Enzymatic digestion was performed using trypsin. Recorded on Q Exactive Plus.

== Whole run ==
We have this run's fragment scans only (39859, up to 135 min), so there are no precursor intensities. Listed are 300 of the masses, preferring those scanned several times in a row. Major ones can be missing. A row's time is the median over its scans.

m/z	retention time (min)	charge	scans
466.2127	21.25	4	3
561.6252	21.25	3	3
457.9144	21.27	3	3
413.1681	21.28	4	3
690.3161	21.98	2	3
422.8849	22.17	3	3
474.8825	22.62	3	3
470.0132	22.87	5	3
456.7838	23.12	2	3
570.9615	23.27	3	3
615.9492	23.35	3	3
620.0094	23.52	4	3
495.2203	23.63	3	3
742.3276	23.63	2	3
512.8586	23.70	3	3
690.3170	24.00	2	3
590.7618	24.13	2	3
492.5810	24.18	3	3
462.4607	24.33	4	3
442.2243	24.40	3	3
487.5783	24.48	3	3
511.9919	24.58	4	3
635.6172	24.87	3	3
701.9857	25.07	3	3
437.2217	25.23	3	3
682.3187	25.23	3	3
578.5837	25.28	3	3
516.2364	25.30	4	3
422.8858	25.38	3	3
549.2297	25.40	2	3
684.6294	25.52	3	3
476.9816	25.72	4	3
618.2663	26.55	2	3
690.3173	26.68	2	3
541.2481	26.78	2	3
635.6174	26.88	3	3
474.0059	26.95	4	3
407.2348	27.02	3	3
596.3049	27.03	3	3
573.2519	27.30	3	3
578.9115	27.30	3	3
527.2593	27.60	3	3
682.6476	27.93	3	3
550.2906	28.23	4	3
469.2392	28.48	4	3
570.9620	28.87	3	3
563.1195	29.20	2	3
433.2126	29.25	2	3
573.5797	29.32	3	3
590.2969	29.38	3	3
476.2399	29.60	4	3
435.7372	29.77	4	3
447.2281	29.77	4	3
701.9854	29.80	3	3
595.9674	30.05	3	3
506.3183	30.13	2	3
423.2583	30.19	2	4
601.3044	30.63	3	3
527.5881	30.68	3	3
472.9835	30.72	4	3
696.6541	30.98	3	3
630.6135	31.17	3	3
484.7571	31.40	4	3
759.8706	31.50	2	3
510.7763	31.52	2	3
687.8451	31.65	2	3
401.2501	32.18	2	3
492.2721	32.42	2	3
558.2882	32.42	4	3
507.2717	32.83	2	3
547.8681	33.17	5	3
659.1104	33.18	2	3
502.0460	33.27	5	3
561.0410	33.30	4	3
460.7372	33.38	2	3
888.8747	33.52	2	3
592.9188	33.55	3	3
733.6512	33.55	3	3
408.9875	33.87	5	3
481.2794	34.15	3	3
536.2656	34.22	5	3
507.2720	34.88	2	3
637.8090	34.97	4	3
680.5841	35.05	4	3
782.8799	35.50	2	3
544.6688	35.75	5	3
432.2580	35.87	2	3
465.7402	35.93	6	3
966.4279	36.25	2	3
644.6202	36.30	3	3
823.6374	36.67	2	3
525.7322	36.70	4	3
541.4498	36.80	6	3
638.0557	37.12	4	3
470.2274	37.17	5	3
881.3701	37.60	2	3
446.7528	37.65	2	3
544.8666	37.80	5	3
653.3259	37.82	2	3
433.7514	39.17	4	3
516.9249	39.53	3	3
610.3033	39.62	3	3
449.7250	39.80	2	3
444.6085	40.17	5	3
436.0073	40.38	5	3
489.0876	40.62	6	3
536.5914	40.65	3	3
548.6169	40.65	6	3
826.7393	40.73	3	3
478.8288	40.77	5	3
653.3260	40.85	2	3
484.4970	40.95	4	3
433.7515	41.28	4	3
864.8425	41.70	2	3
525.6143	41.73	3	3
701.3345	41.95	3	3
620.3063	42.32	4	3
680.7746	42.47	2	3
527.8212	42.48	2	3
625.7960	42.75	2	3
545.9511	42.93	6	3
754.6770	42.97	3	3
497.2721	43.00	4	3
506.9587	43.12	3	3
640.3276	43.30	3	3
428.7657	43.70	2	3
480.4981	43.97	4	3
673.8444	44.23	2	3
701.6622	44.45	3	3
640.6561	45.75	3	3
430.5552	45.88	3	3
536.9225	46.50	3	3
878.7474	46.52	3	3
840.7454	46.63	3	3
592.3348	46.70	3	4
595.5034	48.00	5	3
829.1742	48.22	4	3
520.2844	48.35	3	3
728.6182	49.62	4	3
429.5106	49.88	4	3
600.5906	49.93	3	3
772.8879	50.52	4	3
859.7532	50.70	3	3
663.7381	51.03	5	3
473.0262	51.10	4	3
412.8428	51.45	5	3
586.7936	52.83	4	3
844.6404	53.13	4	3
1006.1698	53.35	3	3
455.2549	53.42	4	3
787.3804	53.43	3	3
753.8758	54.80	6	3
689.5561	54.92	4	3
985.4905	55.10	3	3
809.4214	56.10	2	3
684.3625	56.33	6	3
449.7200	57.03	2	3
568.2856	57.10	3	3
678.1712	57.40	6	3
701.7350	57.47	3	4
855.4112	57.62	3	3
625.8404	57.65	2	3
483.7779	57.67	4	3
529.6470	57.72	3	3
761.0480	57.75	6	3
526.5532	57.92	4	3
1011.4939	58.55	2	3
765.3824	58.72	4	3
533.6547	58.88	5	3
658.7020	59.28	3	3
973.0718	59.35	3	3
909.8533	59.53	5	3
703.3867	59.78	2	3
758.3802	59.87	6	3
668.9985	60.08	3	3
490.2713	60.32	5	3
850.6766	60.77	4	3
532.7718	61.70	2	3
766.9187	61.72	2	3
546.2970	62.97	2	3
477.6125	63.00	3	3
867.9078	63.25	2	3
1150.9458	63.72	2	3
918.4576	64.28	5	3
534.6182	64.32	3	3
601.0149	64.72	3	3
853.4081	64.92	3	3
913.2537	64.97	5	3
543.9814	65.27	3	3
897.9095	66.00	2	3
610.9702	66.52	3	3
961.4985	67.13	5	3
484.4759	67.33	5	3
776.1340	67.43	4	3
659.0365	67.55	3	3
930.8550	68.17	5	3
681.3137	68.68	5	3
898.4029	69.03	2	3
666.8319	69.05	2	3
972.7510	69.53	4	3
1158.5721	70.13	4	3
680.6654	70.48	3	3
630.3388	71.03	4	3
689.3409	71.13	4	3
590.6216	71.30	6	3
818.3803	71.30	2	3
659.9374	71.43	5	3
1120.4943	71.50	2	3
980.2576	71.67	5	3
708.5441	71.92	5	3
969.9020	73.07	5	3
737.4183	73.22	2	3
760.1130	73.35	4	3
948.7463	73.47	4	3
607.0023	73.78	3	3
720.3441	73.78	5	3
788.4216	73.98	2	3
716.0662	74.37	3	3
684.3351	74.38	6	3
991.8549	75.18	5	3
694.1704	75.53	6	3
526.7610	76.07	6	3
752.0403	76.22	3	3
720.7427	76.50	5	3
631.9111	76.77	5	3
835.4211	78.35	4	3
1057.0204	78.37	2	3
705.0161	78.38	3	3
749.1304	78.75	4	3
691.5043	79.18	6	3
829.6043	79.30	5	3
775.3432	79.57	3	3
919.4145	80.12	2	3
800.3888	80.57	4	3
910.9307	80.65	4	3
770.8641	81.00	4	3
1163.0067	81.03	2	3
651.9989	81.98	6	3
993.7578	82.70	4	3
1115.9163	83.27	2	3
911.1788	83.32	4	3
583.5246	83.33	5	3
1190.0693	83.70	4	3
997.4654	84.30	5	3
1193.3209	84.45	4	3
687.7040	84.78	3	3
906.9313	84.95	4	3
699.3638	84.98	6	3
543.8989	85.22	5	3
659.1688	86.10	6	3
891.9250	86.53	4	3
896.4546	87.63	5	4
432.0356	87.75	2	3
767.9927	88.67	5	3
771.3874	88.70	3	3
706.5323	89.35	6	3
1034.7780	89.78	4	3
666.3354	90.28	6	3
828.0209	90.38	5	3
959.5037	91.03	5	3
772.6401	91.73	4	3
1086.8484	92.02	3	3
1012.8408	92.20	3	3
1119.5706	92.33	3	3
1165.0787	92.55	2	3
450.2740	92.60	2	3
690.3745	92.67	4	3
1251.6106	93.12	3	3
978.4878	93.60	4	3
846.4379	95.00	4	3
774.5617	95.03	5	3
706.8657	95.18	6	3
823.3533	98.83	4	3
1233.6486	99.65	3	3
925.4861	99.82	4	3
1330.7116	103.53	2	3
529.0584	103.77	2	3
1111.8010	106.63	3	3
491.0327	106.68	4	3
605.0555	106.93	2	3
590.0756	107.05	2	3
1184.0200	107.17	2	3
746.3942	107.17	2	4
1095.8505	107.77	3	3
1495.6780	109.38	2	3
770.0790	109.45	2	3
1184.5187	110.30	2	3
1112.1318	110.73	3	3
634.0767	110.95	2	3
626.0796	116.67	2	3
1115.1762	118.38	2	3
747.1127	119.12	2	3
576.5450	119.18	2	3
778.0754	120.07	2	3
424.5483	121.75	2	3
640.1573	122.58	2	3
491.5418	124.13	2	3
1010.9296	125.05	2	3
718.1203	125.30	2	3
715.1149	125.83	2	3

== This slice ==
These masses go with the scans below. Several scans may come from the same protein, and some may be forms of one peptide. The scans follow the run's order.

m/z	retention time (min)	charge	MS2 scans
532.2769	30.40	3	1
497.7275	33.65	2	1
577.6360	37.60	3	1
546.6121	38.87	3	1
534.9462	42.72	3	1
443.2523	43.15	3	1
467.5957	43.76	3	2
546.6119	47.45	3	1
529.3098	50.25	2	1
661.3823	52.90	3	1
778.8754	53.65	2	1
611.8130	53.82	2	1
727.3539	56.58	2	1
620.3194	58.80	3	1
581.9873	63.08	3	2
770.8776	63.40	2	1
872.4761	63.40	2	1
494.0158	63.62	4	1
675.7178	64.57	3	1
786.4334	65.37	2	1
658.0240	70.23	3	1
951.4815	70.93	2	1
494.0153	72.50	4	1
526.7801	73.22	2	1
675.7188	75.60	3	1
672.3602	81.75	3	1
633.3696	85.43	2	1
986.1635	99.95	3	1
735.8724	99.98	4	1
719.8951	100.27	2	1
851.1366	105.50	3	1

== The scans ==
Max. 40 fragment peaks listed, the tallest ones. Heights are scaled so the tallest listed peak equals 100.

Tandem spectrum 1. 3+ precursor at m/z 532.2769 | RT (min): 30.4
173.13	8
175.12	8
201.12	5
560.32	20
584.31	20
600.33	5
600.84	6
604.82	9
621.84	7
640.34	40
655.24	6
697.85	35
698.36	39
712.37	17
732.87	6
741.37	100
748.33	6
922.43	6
Annotation:
- y1+ +R, 175.12
- y4+ +KQE, 560.32
- y9++, 604.82
- y10++ +A, 640.34
- y11++ +D, 697.85
- y12++ +S, 741.37
- b2+ +LS, 201.12
- y12-NH3++, 732.87
- a2+, 173.13
- y11++ isotope, 698.36
Peptide matches:
#1 LSDAYRITDKQER | almost certain, 99%

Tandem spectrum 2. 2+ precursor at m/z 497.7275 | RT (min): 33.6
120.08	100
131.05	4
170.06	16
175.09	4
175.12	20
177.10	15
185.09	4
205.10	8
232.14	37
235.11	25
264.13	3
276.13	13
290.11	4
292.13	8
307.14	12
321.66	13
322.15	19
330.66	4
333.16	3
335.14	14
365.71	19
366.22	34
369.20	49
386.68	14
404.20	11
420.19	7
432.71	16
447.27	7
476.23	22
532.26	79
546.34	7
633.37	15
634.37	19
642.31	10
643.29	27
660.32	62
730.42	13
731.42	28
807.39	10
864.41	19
Annotation:
- y1+ +R, 175.12
- y2+ +G, 232.14
- y3+ +H, 369.20
- y4+ +Y, 532.26
- y5+ +Q, 660.32
- y5++, 330.66
- y6+ +F, 807.39
- y6++, 404.20
- y7+ +G, 864.41
- y7++, 432.71
- b1+ +[Carbamyl]-S, 131.05
- b3+ +GF, 335.14
- y5-NH3+, 643.29
- y5-NH3++, 322.15
- b2-H2O+, 170.06
- a3+, 307.14
- internal GF-CO, 177.10
- internal GF, 205.10
- internal QY-CO, 264.13
- internal FQ, 276.13
- internal QY, 292.13
- internal GFQ, 333.16
- imm F, 120.08
Peptide matches:
#1 [Carbamyl]-SGFQYHGR | highly likely, 90%

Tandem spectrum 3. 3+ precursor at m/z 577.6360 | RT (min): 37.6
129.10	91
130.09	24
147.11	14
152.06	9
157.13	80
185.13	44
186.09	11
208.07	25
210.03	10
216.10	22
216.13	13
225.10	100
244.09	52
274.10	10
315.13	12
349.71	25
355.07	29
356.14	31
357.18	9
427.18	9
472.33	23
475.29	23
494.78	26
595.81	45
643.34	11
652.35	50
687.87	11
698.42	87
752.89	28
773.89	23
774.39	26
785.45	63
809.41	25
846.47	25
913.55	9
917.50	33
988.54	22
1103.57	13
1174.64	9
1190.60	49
Annotation:
- y1+ +K, 147.11
- y5+, 475.29
- y12+, 1190.60
- y12++, 595.81
- y13++ +L, 652.35
- y15++ +NE, 773.89
- y16++ +A, 809.41
- b2+ +LA, 185.13
- y1-H2O+, 129.10
- y1-NH3+, 130.09
- y13-H2O++, 643.34
- a2+, 157.13
- internal ANE, 315.13
- internal NEL, 357.18
- y15++ isotope, 774.39
Peptide matches:
#1 LANELTDAADNKGTAVK | highly likely, 90%

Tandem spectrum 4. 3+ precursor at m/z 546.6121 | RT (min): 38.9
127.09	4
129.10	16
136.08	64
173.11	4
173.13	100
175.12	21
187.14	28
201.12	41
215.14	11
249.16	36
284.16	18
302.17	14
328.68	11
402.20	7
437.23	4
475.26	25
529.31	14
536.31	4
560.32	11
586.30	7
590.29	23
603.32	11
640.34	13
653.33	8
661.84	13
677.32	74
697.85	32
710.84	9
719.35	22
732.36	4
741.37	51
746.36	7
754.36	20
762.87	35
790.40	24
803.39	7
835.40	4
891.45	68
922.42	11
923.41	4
Annotation: -
Peptide matches: unknown

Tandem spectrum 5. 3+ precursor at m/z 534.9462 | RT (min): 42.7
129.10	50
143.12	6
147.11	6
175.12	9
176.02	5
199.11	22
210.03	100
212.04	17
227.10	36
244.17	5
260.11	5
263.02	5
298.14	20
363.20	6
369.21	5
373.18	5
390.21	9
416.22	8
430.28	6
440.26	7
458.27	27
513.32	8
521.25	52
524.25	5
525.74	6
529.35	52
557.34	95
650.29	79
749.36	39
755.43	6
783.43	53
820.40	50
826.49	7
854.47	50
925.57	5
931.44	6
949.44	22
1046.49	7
Annotation:
- y1+ +R, 175.12
- y3+ +QS, 390.21
- y4+ +M, 521.25
- y5+ +E, 650.29
- y7+ +GI, 820.40
- y8+ +E, 949.44
- y9+ +P, 1046.49
- b4+, 458.27
- b5+ +V, 557.34
- b7+ +PE, 783.43
- y3-NH3+, 373.18
- b4-H2O+, 440.26
- a4+, 430.28
- a5+, 529.35
- internal PE-CO, 199.11
- internal PE, 227.10
- internal MQ, 260.11
Peptide matches:
#1 RISTVPEGIEMQSR | almost certain, 99%

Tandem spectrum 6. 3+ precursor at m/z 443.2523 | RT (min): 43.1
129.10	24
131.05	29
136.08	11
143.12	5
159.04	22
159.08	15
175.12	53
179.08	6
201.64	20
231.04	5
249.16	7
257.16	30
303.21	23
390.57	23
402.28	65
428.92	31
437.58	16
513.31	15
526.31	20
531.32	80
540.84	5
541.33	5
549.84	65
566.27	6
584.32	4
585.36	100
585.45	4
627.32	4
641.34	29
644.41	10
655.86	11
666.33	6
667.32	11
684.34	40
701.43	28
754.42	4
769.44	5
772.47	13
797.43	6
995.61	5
Annotation:
- y1+ +R, 175.12
- y2+ +K, 303.21
- y3+ +V, 402.28
- y3++, 201.64
- y4+ +E, 531.32
- y5+ +L, 644.41
- y6+ +G, 701.43
- y7+ +A, 772.47
- y10++ +GRI, 549.84
- y11++ +A, 585.36
- y11+++, 390.57
- b1+ +[Carbamyl]-D, 159.04
- b6+, 627.32
- b7+ +G, 684.34
- b8+ +L, 797.43
- y4-H2O+, 513.31
- y4-H2O++, 257.16
- y10-H2O++, 540.84
- y10-NH3++, 541.33
- b7-H2O+, 666.33
- b7-NH3+, 667.32
- a1+, 131.05
- prec-NH3+++, 437.58
Peptide matches:
#1 [Carbamyl]-DAGRIAGLEVKR | highly likely, 90%

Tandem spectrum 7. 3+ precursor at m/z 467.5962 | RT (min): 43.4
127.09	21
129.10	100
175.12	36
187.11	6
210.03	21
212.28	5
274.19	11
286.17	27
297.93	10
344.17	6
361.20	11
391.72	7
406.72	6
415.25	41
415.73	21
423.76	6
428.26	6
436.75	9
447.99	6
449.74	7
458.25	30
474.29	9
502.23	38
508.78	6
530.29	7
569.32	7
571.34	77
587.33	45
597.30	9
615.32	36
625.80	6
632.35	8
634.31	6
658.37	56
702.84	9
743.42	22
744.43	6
Annotation:
- y1+ +R, 175.12
- y2+ +W, 361.20
- y3+ +I, 474.29
- y4+ +P, 571.34
- y4++, 286.17
- y5+ +S, 658.37
- b5+, 502.23
- b6+ +I, 615.32
- b7+ +K, 743.42
- b8++ +S, 415.73
- y2-NH3+, 344.17
- b8-H2O++, 406.72
- a6+, 587.33
Peptide matches:
#1 [Carbamyl]-ARSGSIKSPIWR | more likely than not, 80%

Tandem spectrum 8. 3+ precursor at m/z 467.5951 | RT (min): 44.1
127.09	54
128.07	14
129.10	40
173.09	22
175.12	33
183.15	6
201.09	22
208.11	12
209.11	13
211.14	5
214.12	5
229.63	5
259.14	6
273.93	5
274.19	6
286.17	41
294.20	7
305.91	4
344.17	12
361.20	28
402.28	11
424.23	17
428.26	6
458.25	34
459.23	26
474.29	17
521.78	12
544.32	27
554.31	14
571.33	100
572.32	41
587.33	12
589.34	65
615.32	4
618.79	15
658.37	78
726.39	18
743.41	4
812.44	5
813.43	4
Annotation:
- y1+ +R, 175.12
- y2+ +W, 361.20
- y3+ +I, 474.29
- y4+ +P, 571.33
- y4++, 286.17
- y5+ +S, 658.37
- y10++, 587.33
- b5+, 459.23
- b7+ +IK[Carbamyl], 743.41
- y2-NH3+, 344.17
- b6-H2O+, 554.31
- b7-NH3+, 726.39
- b8-H2O+, 812.44
- b8-NH3+, 813.43
- internal PI-CO, 183.15
- internal PI, 211.14
- internal K[Carbamyl]S, 259.14
Peptide matches:
#1 ARSGSIK[Carbamyl]SPIWR | more likely than not, 80%

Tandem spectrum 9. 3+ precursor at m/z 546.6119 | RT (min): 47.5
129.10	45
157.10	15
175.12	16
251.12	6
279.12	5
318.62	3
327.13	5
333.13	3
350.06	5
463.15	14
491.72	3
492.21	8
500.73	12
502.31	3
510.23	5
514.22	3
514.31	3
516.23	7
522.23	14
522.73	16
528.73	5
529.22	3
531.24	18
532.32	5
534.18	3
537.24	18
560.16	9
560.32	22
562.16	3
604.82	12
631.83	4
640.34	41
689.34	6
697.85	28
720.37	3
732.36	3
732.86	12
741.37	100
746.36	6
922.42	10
Against scan 1, this peptide measures about 43.01 Da heavier. Shared peaks include that scan's y1+, y4+, y9++, y10++, y11++ and y12++.
Annotation:
- y1+ +R, 175.12
- y4+ +KQE, 560.32
- y9++, 604.82
- y10++ +A, 640.34
- y11++ +D, 697.85
- y12++ +S, 741.37
- b1+ +[Carbamyl]-L, 157.10
- b12++, 732.36
- y10-NH3++, 631.83
- y11-NH3++, 689.34
- y12-NH3++, 732.86
- a1+, 129.10
Peptide matches:
#1 [Carbamyl]-LSDAYRITDKQER | highly likely, 85%

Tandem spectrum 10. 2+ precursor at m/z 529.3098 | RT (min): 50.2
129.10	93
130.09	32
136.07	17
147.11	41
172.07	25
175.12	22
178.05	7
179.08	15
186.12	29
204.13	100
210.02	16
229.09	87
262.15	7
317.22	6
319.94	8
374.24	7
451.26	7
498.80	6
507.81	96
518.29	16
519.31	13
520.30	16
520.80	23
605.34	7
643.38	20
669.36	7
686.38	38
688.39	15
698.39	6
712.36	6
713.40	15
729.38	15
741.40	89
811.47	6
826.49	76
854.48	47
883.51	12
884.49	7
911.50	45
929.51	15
Annotation:
- y1+ +K, 147.11
- y2+ +G, 204.13
- y3+ +L, 317.22
- y4+ +G, 374.24
- y6+ +GS, 518.29
- y8+ +GI, 688.39
- y10++ +GR, 451.26
- b8+, 741.40
- b9+ +L, 854.48
- b10+ +G, 911.50
- y1-NH3+, 130.09
- y9-H2O+, 826.49
- y10-H2O+, 883.51
- y10-NH3+, 884.49
- b5-NH3++, 262.15
- a1+, 129.10
- a2+, 186.12
- prec-H2O++, 520.30
- prec-NH3++, 520.80
Peptide matches:
#1 [Carbamyl]-LGRGIGSGLGK | highly likely, 90%

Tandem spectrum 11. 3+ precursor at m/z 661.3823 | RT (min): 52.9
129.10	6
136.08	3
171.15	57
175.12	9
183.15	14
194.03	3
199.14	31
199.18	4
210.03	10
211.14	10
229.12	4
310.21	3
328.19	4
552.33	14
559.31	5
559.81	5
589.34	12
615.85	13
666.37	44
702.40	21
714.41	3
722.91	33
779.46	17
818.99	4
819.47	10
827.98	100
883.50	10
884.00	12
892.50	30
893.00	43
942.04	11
Annotation:
- y1+ +R, 175.12
- y6+, 702.40
- y10++, 559.31
- y11++ +L, 615.85
- y12++ +T, 666.37
- y13++ +I, 722.91
- y14++ +L, 779.46
- y15++ +P, 827.98
- y16++ +E, 892.50
- y17++ +V, 942.04
- b2+ +VV, 199.14
- b3+ +E, 328.19
- y13-NH3++, 714.41
- y15-NH3++, 819.47
- y16-H2O++, 883.50
- a2+, 171.15
- internal PL-CO, 183.15
- internal PL, 211.14
- internal VE, 229.12
- y10++ isotope, 559.81
- y16-H2O++ isotope, 884.00
- y16++ isotope, 893.00
Peptide matches:
#1 VVEPLITLAKTDSVANRR | almost certain, 99%

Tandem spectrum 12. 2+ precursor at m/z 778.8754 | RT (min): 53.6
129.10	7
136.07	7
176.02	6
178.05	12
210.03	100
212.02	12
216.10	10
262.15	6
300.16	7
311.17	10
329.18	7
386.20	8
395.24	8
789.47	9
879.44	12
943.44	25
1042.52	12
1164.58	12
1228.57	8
Annotation:
- y8+, 943.44
- y9+ +V, 1042.52
- y11+ +GE, 1228.57
- b2+ +[Carbamyl]-AT, 216.10
- b3+ +L, 329.18
- b4+ +G, 386.20
- y8-CH4SO+, 879.44
- y11-CH4SO+, 1164.58
- b3-H2O+, 311.17
- internal LGE, 300.16
Peptide matches:
#1 [Carbamyl]-ATLGEVGNAEHM[Oxidation]LR | less likely, 35%

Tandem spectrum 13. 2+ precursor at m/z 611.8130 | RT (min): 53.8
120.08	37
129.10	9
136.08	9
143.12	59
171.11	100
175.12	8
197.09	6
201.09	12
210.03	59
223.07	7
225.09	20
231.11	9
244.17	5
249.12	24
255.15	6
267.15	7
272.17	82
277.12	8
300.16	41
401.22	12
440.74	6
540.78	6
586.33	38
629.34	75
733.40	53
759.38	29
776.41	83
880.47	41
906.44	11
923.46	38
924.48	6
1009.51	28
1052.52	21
Annotation:
- y1+ +R, 175.12
- y2+ +P, 272.17
- y3+ +E, 401.22
- y5+ +GK[Carbamyl], 629.34
- y6+ +F, 776.41
- y8+ +EF, 1052.52
- b2+ +VA, 171.11
- b3+ +E, 300.16
- y2-NH3+, 255.15
- y6-NH3+, 759.38
- y7-NH3+, 906.44
- a2+, 143.12
- internal AE, 201.09
- internal EF-CO, 249.12
- internal EF, 277.12
- imm F, 120.08
Peptide matches:
#1 VAEFFGK[Carbamyl]EPR | highly likely, 90%

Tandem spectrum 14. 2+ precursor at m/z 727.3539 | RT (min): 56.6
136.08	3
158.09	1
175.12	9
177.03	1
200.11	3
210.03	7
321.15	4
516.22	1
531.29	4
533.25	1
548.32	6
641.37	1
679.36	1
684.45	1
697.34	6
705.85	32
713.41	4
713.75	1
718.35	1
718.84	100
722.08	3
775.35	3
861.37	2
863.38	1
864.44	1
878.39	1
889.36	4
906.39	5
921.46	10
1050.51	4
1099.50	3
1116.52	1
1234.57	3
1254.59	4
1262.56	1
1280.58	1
Annotation:
- y1+ +R, 175.12
- y4+ +PLY, 548.32
- y5+ +M, 679.36
- y7+ +GQ, 864.44
- y8+ +G, 921.46
- y9+ +E, 1050.51
- y11+ +GF, 1254.59
- b1+ +[Carbamyl]-R, 200.11
- b4+ +GFE, 533.25
- b7+ +GGQ, 775.35
- b8+ +M, 906.39
- b10+ +PL, 1116.52
- y1-NH3+, 158.09
- y2-NH3+, 321.15
- y4-NH3+, 531.29
- b4-NH3+, 516.22
- b8-NH3+, 889.36
- b10-NH3+, 1099.50
- b11-NH3+, 1262.56
- a8+, 878.39
- prec-H2O++, 718.35
- prec-NH3++, 718.84
- imm Y, 136.08
Peptide matches:
#1 [Carbamyl]-RGFEGGQMPLYR | highly likely, 90%

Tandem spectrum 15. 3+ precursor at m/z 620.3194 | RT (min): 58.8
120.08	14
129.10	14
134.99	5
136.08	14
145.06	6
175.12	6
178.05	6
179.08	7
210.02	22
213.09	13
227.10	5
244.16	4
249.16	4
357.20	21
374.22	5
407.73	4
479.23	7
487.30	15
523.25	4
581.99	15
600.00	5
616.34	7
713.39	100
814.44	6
Annotation:
- y1+ +R, 175.12
- y3+ +AQ, 374.22
- y4+ +L, 487.30
- y5+ +E, 616.34
- y6+ +P, 713.39
- y6++, 357.20
- y7+ +T, 814.44
- y7++, 407.73
- b2+ +PD, 213.09
- b10++, 523.25
- b9-NH3++, 479.23
- internal PE, 227.10
- imm F, 120.08
Peptide matches:
#1 PDMKLFAGNATPELAQR | highly likely, 90%

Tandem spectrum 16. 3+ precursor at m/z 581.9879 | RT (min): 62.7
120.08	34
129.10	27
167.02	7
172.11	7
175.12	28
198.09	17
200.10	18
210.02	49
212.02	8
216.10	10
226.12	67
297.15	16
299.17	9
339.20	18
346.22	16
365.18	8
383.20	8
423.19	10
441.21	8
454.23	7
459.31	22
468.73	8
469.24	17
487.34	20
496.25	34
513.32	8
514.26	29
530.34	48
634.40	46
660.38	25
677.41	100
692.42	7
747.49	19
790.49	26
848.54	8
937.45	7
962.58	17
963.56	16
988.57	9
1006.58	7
Annotation:
- y1+ +R, 175.12
- y2+ +K[Carbamyl], 346.22
- y3+ +I, 459.31
- y4+ +A, 530.34
- y5+ +F, 677.41
- y5++, 339.20
- y6+ +L, 790.49
- b2+ +QA, 200.10
- b3+ +V, 299.17
- b5+ +TN, 514.26
- y4-NH3+, 513.32
- y5-NH3+, 660.38
- y8-NH3+, 988.57
- b4-NH3+, 383.20
- b5-H2O+, 496.25
- a2+, 172.11
- internal TN-H2O, 198.09
- internal TN, 216.10
- internal PQ, 226.12
- internal TNPQ, 441.21
- imm F, 120.08
Peptide matches:
#1 QAVTNPQNTLFAIK[Carbamyl]R | highly likely, 90%

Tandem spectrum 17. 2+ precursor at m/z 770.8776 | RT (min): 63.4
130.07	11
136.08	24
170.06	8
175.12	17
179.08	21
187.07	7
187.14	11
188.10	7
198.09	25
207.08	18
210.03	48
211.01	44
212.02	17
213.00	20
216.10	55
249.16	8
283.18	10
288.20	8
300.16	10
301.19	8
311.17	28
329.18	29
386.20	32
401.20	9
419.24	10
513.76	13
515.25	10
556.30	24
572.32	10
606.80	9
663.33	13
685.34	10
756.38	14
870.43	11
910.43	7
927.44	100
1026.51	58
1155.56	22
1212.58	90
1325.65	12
Annotation:
- y1+ +R, 175.12
- y2+ +L, 288.20
- y3+ +M, 419.24
- y4+ +H, 556.30
- y5+ +E, 685.34
- y6+ +A, 756.38
- y7+ +N, 870.43
- y8+ +G, 927.44
- y9+ +V, 1026.51
- y9++, 513.76
- y10+ +E, 1155.56
- y11+ +G, 1212.58
- y11++, 606.80
- y12+ +L, 1325.65
- y12++, 663.33
- b2+ +[Carbamyl]-AT, 216.10
- b3+ +L, 329.18
- b4+ +G, 386.20
- b5+ +E, 515.25
- y8-NH3+, 910.43
- b2-H2O+, 198.09
- b3-H2O+, 311.17
- a2+, 188.10
- a3+, 301.19
- internal GE, 187.07
- internal LGE, 300.16
- internal TLGE, 401.20
Peptide matches:
#1 [Carbamyl]-ATLGEVGNAEHMLR | highly likely, 85%

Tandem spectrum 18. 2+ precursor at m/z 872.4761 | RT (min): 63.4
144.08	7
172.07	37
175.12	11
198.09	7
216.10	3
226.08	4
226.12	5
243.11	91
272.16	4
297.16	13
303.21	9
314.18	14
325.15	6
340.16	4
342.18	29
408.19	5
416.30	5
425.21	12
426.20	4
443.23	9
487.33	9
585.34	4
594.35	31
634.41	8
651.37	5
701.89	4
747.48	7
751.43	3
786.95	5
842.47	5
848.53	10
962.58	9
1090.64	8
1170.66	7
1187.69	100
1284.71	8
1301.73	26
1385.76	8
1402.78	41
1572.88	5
Annotation:
- y1+ +R, 175.12
- y2+ +K, 303.21
- y3+ +I, 416.30
- y4+ +A, 487.33
- y5+ +F, 634.41
- y6+ +L, 747.48
- y7+ +T, 848.53
- y8+ +N, 962.58
- y9+ +Q, 1090.64
- y10+ +P, 1187.69
- y10++, 594.35
- y11+ +N, 1301.73
- y11++, 651.37
- y12+ +T, 1402.78
- y12++, 701.89
- y13++ +V, 751.43
- y14+ +A, 1572.88
- y14++, 786.95
- b1+ +[Carbamyl]-Q, 172.07
- b2+ +A, 243.11
- b3+ +V, 342.18
- b4+ +T, 443.23
- y10-NH3+, 1170.66
- y10-H2O++, 585.34
- y11-NH3+, 1284.71
- y12-NH3+, 1385.76
- b2-NH3+, 226.08
- b3-NH3+, 325.15
- b4-H2O+, 425.21
- b4-NH3+, 426.20
- a1+, 144.08
- a3+, 314.18
- internal TN-H2O, 198.09
- internal TN, 216.10
- internal PQ, 226.12
- internal AVT, 272.16
- internal NPQ, 340.16
Peptide matches:
#1 [Carbamyl]-QAVTNPQNTLFAIKR | highly likely, 85%

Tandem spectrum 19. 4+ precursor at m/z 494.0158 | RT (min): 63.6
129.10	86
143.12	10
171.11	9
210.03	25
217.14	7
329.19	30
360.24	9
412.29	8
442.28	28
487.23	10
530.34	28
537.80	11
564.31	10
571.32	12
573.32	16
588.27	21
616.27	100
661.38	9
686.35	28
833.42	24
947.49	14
Annotation:
- y3+ +GPR, 329.19
- y4+ +L, 442.28
- y5+ +E, 571.32
- y6+ +N[Deamidated], 686.35
- y7+ +F, 833.42
- y9++ +KL, 537.80
- y10++ +A, 573.32
- b4+, 487.23
- b5+ +E, 616.27
- y10-H2O++, 564.31
- a5+, 588.27
- internal VA-CO, 143.12
- internal VA, 171.11
- internal IVAK, 412.29
Peptide matches:
#1 TRDNEIVAKLFN[Deamidated]ELGPR | almost certain, 99%

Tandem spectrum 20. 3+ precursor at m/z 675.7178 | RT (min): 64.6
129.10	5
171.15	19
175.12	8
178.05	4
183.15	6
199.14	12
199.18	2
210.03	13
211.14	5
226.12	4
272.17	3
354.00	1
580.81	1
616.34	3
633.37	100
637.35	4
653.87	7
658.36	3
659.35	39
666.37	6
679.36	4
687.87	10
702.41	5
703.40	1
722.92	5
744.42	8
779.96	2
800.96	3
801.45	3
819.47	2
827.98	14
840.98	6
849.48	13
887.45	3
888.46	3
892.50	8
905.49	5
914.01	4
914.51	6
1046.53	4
Compared with scan 11, this peptide measures about 43.01 Da heavier. Recurring here: that scan's b2+, y1+ and y6+. Moved by the same mass, divided by the ion's charge: scan 11's y10++ to 580.81, y11++ to 637.35, y12++ to 687.87, y13++ to 744.42, y14++ to 800.96.
Annotation:
- y1+ +R, 175.12
- y6+, 702.41
- y10++, 580.81
- y11++ +L, 637.35
- y12++ +T, 687.87
- y13++ +I, 744.42
- y14++ +L, 800.96
- y15++ +P, 849.48
- y16++ +E, 914.01
- b2+ +VV, 199.14
- y12-NH3++, 679.36
- y15-NH3++, 840.98
- y16-NH3++, 905.49
- b12-NH3++, 653.87
- a2+, 171.15
- y16++ isotope, 914.51
Peptide matches:
#1 VVEPLITLAK[Carbamyl]TDSVANRR | highly likely, 85%

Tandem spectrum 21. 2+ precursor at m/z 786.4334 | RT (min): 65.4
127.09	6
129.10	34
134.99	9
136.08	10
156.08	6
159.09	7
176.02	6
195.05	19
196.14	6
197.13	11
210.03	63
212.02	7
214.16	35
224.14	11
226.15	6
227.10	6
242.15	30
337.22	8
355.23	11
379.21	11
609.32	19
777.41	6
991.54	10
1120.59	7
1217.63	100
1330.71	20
Annotation:
- y3+ +GFR, 379.21
- y9+, 991.54
- y11+ +PE, 1217.63
- y11++, 609.32
- y12+ +L, 1330.71
- b2+ +QI, 242.15
- b3+ +L, 355.23
- b2-H2O+, 224.14
- b3-H2O+, 337.22
- a2+, 214.16
- internal PE, 227.10
Peptide matches:
#1 QILPEANSQIVGFR | more likely than not, 80%

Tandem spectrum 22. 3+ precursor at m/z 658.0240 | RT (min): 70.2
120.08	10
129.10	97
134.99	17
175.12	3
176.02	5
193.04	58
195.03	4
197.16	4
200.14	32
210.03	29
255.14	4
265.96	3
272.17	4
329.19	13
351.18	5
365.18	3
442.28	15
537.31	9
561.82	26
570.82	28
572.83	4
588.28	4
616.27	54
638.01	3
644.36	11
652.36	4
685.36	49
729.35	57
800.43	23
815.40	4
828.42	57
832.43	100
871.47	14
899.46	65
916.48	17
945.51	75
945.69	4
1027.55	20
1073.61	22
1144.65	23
Relative to scan 19, this peptide measures about 0.98 Da lighter. Shared peaks include that scan's b5+, y3+ and y4+. Moved by the same mass, divided by the ion's charge: that scan's y6+ to 685.36, y7+ to 832.43, y9++ to 537.31, y10++ to 572.83.
Annotation:
- y1+ +R, 175.12
- y2+ +P, 272.17
- y3+ +G, 329.19
- y4+ +L, 442.28
- y6+ +NE, 685.36
- y7+ +F, 832.43
- y8+ +L, 945.51
- y9+ +K, 1073.61
- y9++, 537.31
- y10+ +A, 1144.65
- y10++, 572.83
- b5+, 616.27
- b6+ +I, 729.35
- b6++, 365.18
- b7+ +V, 828.42
- b8+ +A, 899.46
- b9+ +K, 1027.55
- b10++ +L, 570.82
- b11++ +F, 644.36
- y2-NH3+, 255.14
- y7-NH3+, 815.40
- b10-H2O++, 561.82
- a5+, 588.28
- a7+, 800.43
- a8+, 871.47
- internal AK, 200.14
- imm F, 120.08
Peptide matches:
#1 TRDNEIVAKLFNELGPR | almost certain, 99%

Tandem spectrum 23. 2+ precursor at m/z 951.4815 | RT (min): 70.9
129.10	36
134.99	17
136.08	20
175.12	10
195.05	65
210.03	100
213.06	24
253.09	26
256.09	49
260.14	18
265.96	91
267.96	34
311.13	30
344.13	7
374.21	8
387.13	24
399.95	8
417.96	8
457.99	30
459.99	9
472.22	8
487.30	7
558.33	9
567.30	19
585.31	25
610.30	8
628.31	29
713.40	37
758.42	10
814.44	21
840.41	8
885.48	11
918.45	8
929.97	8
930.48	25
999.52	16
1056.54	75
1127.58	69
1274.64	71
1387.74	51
Against scan 15, this peptide measures about 43.01 Da heavier. Recurring here: scan 15's y1+, y3+, y4+, y6+ and y7+. Shifted by that mass: that scan's b2+ to 256.09.
Annotation:
- y1+ +R, 175.12
- y3+ +AQ, 374.21
- y4+ +L, 487.30
- y6+ +PE, 713.40
- y7+ +T, 814.44
- y8+ +A, 885.48
- y9+ +N, 999.52
- y10+ +G, 1056.54
- y11+ +A, 1127.58
- y12+ +F, 1274.64
- y13+ +L, 1387.74
- y14++ +K, 758.42
- b2+ +[Carbamyl]-PD, 256.09
- b3+ +M, 387.13
- b5+ +KL, 628.31
- b5-H2O+, 610.30
- internal MK, 260.14
Peptide matches:
#1 [Carbamyl]-PDMKLFAGNATPELAQR | highly likely, 85%

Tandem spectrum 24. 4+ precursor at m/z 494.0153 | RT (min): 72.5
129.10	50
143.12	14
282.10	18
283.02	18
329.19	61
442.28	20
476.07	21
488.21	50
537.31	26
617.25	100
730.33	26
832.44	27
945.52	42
Against scan 22, this peptide measures about 0.98 Da heavier. Shared peaks include scan 22's y3+, y4+, y7+, y8+ and y9++. Moved by the same mass: that scan's b5+ to 617.25, b6+ to 730.33.
Annotation:
- y3+ +GPR, 329.19
- y4+ +L, 442.28
- y7+ +FNE, 832.44
- y8+ +L, 945.52
- y9++ +K, 537.31
- b4+, 488.21
- b5+ +E, 617.25
- b6+ +I, 730.33
Peptide matches:
#1 TRDN[Deamidated]EIVAKLFNELGPR | highly likely, 95%

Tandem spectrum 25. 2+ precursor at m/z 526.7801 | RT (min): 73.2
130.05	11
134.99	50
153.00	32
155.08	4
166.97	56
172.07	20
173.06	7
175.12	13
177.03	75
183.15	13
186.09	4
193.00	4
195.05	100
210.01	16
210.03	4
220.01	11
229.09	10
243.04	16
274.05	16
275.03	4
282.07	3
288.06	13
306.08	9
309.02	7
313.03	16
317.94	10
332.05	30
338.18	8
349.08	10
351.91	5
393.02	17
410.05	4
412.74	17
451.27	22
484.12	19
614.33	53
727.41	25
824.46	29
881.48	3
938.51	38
Annotation:
- y1+ +R, 175.12
- y2+ +Y, 338.18
- y3+ +L, 451.27
- y4+ +Y, 614.33
- y5+ +L, 727.41
- y6+ +P, 824.46
- y6++, 412.74
- y7+ +G, 881.48
- y8+ +G, 938.51
- b2+ +[Carbamyl]-AG, 172.07
- b3+ +G, 229.09
Peptide matches:
#1 [Carbamyl]-AGGPLYLYR | highly likely, 85%

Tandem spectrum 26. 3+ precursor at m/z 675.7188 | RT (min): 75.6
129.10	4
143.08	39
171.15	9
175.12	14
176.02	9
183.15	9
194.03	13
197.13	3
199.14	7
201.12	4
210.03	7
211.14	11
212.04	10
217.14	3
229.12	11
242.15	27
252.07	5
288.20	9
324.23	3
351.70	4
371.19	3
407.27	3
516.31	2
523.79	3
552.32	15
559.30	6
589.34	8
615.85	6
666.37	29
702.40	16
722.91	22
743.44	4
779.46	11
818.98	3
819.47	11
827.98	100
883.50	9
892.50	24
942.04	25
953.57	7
Against scan 11, this peptide measures about 43.01 Da heavier. The peaks in common include scan 11's y10++, y11++, y12++, y13++, y14++, y15++, y16++ and y17++. Shifted by that mass: that scan's b2+ to 242.15, b3+ to 371.19.
Annotation:
- y1+ +R, 175.12
- y6+, 702.40
- y6++, 351.70
- y9++ +KTD, 523.79
- y10++ +A, 559.30
- y11++ +L, 615.85
- y12++ +T, 666.37
- y13++ +I, 722.91
- y14++ +L, 779.46
- y15++ +P, 827.98
- y15+++, 552.32
- y16++ +E, 892.50
- y17++ +V, 942.04
- b1+ +[Carbamyl]-V, 143.08
- b2+ +V, 242.15
- b3+ +E, 371.19
- y15-H2O++, 818.98
- y15-NH3++, 819.47
- y16-H2O++, 883.50
- internal PL-CO, 183.15
- internal VE-CO, 201.12
- internal PL, 211.14
- internal VE, 229.12
- internal PLI, 324.23
Peptide matches:
#1 [Carbamyl]-VVEPLITLAKTDSVANRR | highly likely, 85%

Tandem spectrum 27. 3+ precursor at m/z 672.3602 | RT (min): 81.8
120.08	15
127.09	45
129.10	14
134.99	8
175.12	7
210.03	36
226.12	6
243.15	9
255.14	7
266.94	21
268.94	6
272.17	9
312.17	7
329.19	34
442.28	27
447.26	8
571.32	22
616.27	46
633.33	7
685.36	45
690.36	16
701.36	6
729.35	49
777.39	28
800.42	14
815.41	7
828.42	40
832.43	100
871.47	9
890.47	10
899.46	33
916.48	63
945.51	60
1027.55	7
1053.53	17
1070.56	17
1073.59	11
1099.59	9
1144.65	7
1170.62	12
Compared with scan 22, this peptide measures about 43.01 Da heavier. Recurring here: scan 22's b8+, y1+, y2+, y3+, y4+, y6+, y7+ and y8+. Shifted by that mass: scan 22's b9+ to 1070.56.
Annotation:
- y1+ +R, 175.12
- y2+ +P, 272.17
- y3+ +G, 329.19
- y4+ +L, 442.28
- y5+ +E, 571.32
- y6+ +N, 685.36
- y7+ +F, 832.43
- y8+ +L, 945.51
- b5+, 616.27
- b6+ +I, 729.35
- b7+ +V, 828.42
- b8+ +A, 899.46
- b9+ +K[Carbamyl], 1070.56
- y2-NH3+, 255.14
- y3-NH3+, 312.17
- y7-NH3+, 815.41
- y9-NH3+, 1099.59
- y10-NH3+, 1170.62
- b9-NH3+, 1053.53
- a7+, 800.42
- internal AK[Carbamyl], 243.15
- imm F, 120.08
Peptide matches:
#1 TRDNEIVAK[Carbamyl]LFNELGPR | highly likely, 90%

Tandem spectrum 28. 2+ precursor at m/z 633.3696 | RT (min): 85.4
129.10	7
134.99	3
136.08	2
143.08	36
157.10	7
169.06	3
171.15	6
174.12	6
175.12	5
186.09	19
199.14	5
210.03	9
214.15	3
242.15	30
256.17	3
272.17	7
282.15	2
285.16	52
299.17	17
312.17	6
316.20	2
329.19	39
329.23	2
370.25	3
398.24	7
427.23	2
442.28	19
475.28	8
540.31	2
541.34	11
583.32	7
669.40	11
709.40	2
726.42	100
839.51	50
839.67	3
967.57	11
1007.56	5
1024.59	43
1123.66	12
Annotation:
- y1+ +R, 175.12
- y2+ +P, 272.17
- y3+ +G, 329.19
- y4+ +L, 442.28
- y5+ +V, 541.34
- y6+ +Q, 669.40
- y7+ +G, 726.42
- y8+ +L, 839.51
- y9+ +Q, 967.57
- y10+ +G, 1024.59
- y11+ +V, 1123.66
- b1+ +[Carbamyl]-V, 143.08
- b2+ +V, 242.15
- b3+ +G, 299.17
- b4+ +Q, 427.23
- b5+ +L, 540.31
- y3-NH3+, 312.17
- y7-NH3+, 709.40
- y10-NH3+, 1007.56
- a2+, 214.15
- internal VG-CO, 129.10
- internal VG, 157.10
- internal GQ, 186.09
- internal VGQ, 285.16
- internal VGQL, 398.24
Peptide matches:
#1 [Carbamyl]-VVGQLGQVLGPR | highly likely, 85%

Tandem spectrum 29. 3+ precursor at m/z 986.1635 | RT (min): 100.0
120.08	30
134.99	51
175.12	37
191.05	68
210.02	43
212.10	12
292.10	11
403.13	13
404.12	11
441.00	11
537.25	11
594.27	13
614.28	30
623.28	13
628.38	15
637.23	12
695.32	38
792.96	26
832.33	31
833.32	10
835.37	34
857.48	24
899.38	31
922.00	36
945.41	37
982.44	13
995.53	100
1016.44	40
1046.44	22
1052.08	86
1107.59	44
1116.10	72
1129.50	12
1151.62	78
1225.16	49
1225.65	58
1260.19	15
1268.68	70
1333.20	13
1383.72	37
Annotation:
- y1+ +R, 175.12
- y6+, 628.38
- y14++, 792.96
- y15++ +E, 857.48
- y16++ +E, 922.00
- y17++ +F, 995.53
- y18++ +L, 1052.08
- y19++ +Q, 1116.10
- y20++ +A, 1151.62
- y21++ +F, 1225.16
- y22++ +S, 1268.68
- y23++ +E, 1333.20
- y24++ +T, 1383.72
- b1+ +[Carbamyl]-M[Oxidation], 191.05
- b2+ +T, 292.10
- y19-NH3++, 1107.59
- b3-H2O+, 403.13
- b5-H2O+, 637.23
- imm F, 120.08
Peptide matches:
#1 [Carbamyl]-M[Oxidation]TESFAQLFEESLKEIETRPGSIVR | highly likely, 90%

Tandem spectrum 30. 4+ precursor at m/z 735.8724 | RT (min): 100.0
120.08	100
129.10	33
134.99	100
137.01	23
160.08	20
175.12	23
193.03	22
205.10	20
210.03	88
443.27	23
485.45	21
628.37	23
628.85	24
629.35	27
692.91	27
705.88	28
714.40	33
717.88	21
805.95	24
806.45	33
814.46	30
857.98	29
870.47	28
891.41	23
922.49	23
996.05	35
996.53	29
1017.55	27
Annotation:
- y1+ +R, 175.12
- y6+, 628.37
- y8++ +TR, 443.27
- y11++ +EIE, 628.85
- y12++ +K[Carbamyl], 714.40
- y14++ +SL, 814.46
- y16+++ +EE, 629.35
- y12-NH3++, 705.88
- y14-NH3++, 805.95
- y15-NH3++, 870.47
- a2+, 205.10
- imm F, 120.08
- y14-NH3++ isotope, 806.45
Peptide matches:
#1 MTESFAQLFEESLK[Carbamyl]EIETRPGSIVR | less likely, 35%

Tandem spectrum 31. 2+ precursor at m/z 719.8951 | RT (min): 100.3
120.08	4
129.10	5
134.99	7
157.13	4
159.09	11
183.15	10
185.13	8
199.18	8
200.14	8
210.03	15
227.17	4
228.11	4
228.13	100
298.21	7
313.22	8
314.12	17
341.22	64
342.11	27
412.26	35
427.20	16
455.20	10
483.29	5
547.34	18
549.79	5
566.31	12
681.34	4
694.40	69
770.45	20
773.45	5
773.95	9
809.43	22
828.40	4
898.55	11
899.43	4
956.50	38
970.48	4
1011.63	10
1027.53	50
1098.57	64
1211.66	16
Annotation:
- y4+, 547.34
- y5+ +F, 694.40
- y6+ +D, 809.43
- y7+ +F, 956.50
- y8+ +A, 1027.53
- y9+ +A, 1098.57
- y9++, 549.79
- y10+ +L, 1211.66
- b2+ +[Carbamyl]-AL, 228.13
- b3+ +L, 341.22
- b4+ +A, 412.26
- b5+ +A, 483.29
- y1-H2O+, 129.10
- a2+, 200.14
- a3+, 313.22
- internal LA-CO, 157.13
- internal LA, 185.13
- internal LL-CO, 199.18
- internal LL, 227.17
- internal LLA, 298.21
- imm F, 120.08
Peptide matches:
#1 [Carbamyl]-ALLAAFDFPFRK | highly likely, 85%

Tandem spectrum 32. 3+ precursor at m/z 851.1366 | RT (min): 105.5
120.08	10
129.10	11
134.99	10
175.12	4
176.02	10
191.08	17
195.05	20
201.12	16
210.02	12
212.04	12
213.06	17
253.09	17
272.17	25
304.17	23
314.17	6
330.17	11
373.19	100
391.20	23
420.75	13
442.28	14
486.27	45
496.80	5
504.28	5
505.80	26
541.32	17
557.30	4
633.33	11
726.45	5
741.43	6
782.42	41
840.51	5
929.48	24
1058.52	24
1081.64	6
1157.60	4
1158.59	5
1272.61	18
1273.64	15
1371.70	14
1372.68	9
Annotation:
- y1+ +R, 175.12
- y2+ +P, 272.17
- y4+ +AV, 442.28
- y5+ +D, 557.30
- y7+ +PQ, 782.42
- y8+ +F, 929.48
- y9+ +E, 1058.52
- y10+ +V, 1157.60
- y11+ +D, 1272.61
- y12+ +V, 1371.70
- b7+, 741.43
- b8+ +V, 840.51
- b8++, 420.75
- b10++ +IG, 505.80
- b11+ +A, 1081.64
- b11++, 541.32
- b10-H2O++, 496.80
- internal VVD, 314.17
- internal FPQ, 373.19
- imm F, 120.08
- y10+ isotope, 1158.59
Peptide matches:
#1 [Carbamyl]-ATGKIVQVIGAVVDVEFPQDAVPR | more likely than not, 65%
#2 ATGK[Carbamyl]IVQVIGAVVDVEFPQDAVPR | less likely, 10%

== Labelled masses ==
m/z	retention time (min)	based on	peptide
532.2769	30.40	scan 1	LSDAYRITDKQER
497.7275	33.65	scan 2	[Carbamyl]-SGFQYHGR
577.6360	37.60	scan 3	LANELTDAADNKGTAVK
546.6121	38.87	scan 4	unknown
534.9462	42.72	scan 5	RISTVPEGIEMQSR
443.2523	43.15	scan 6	[Carbamyl]-DAGRIAGLEVKR
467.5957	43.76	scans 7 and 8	[Carbamyl]-ARSGSIKSPIWR (uncertain)
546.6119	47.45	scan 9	[Carbamyl]-LSDAYRITDKQER
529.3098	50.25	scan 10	[Carbamyl]-LGRGIGSGLGK
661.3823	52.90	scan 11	VVEPLITLAKTDSVANRR
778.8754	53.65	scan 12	[Carbamyl]-ATLGEVGNAEHM[Oxidation]LR (only a guess)
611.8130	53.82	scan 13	VAEFFGK[Carbamyl]EPR
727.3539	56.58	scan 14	[Carbamyl]-RGFEGGQMPLYR
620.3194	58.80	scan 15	PDMKLFAGNATPELAQR
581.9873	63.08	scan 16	QAVTNPQNTLFAIK[Carbamyl]R
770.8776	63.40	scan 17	[Carbamyl]-ATLGEVGNAEHMLR
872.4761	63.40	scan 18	[Carbamyl]-QAVTNPQNTLFAIKR
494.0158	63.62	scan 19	TRDNEIVAKLFN[Deamidated]ELGPR
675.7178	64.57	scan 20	VVEPLITLAK[Carbamyl]TDSVANRR
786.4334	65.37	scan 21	QILPEANSQIVGFR (uncertain)
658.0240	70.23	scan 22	TRDNEIVAKLFNELGPR
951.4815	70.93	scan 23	[Carbamyl]-PDMKLFAGNATPELAQR
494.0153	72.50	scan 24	TRDN[Deamidated]EIVAKLFNELGPR
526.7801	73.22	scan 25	[Carbamyl]-AGGPLYLYR
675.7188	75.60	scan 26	[Carbamyl]-VVEPLITLAKTDSVANRR
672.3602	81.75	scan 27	TRDNEIVAK[Carbamyl]LFNELGPR
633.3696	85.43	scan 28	[Carbamyl]-VVGQLGQVLGPR
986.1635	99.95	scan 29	[Carbamyl]-M[Oxidation]TESFAQLFEESLKEIETRPGSIVR
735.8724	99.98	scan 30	MTESFAQLFEESLK[Carbamyl]EIETRPGSIVR (only a guess)
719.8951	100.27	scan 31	[Carbamyl]-ALLAAFDFPFRK
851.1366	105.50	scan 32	[Carbamyl]-ATGKIVQVIGAVVDVEFPQDAVPR (uncertain)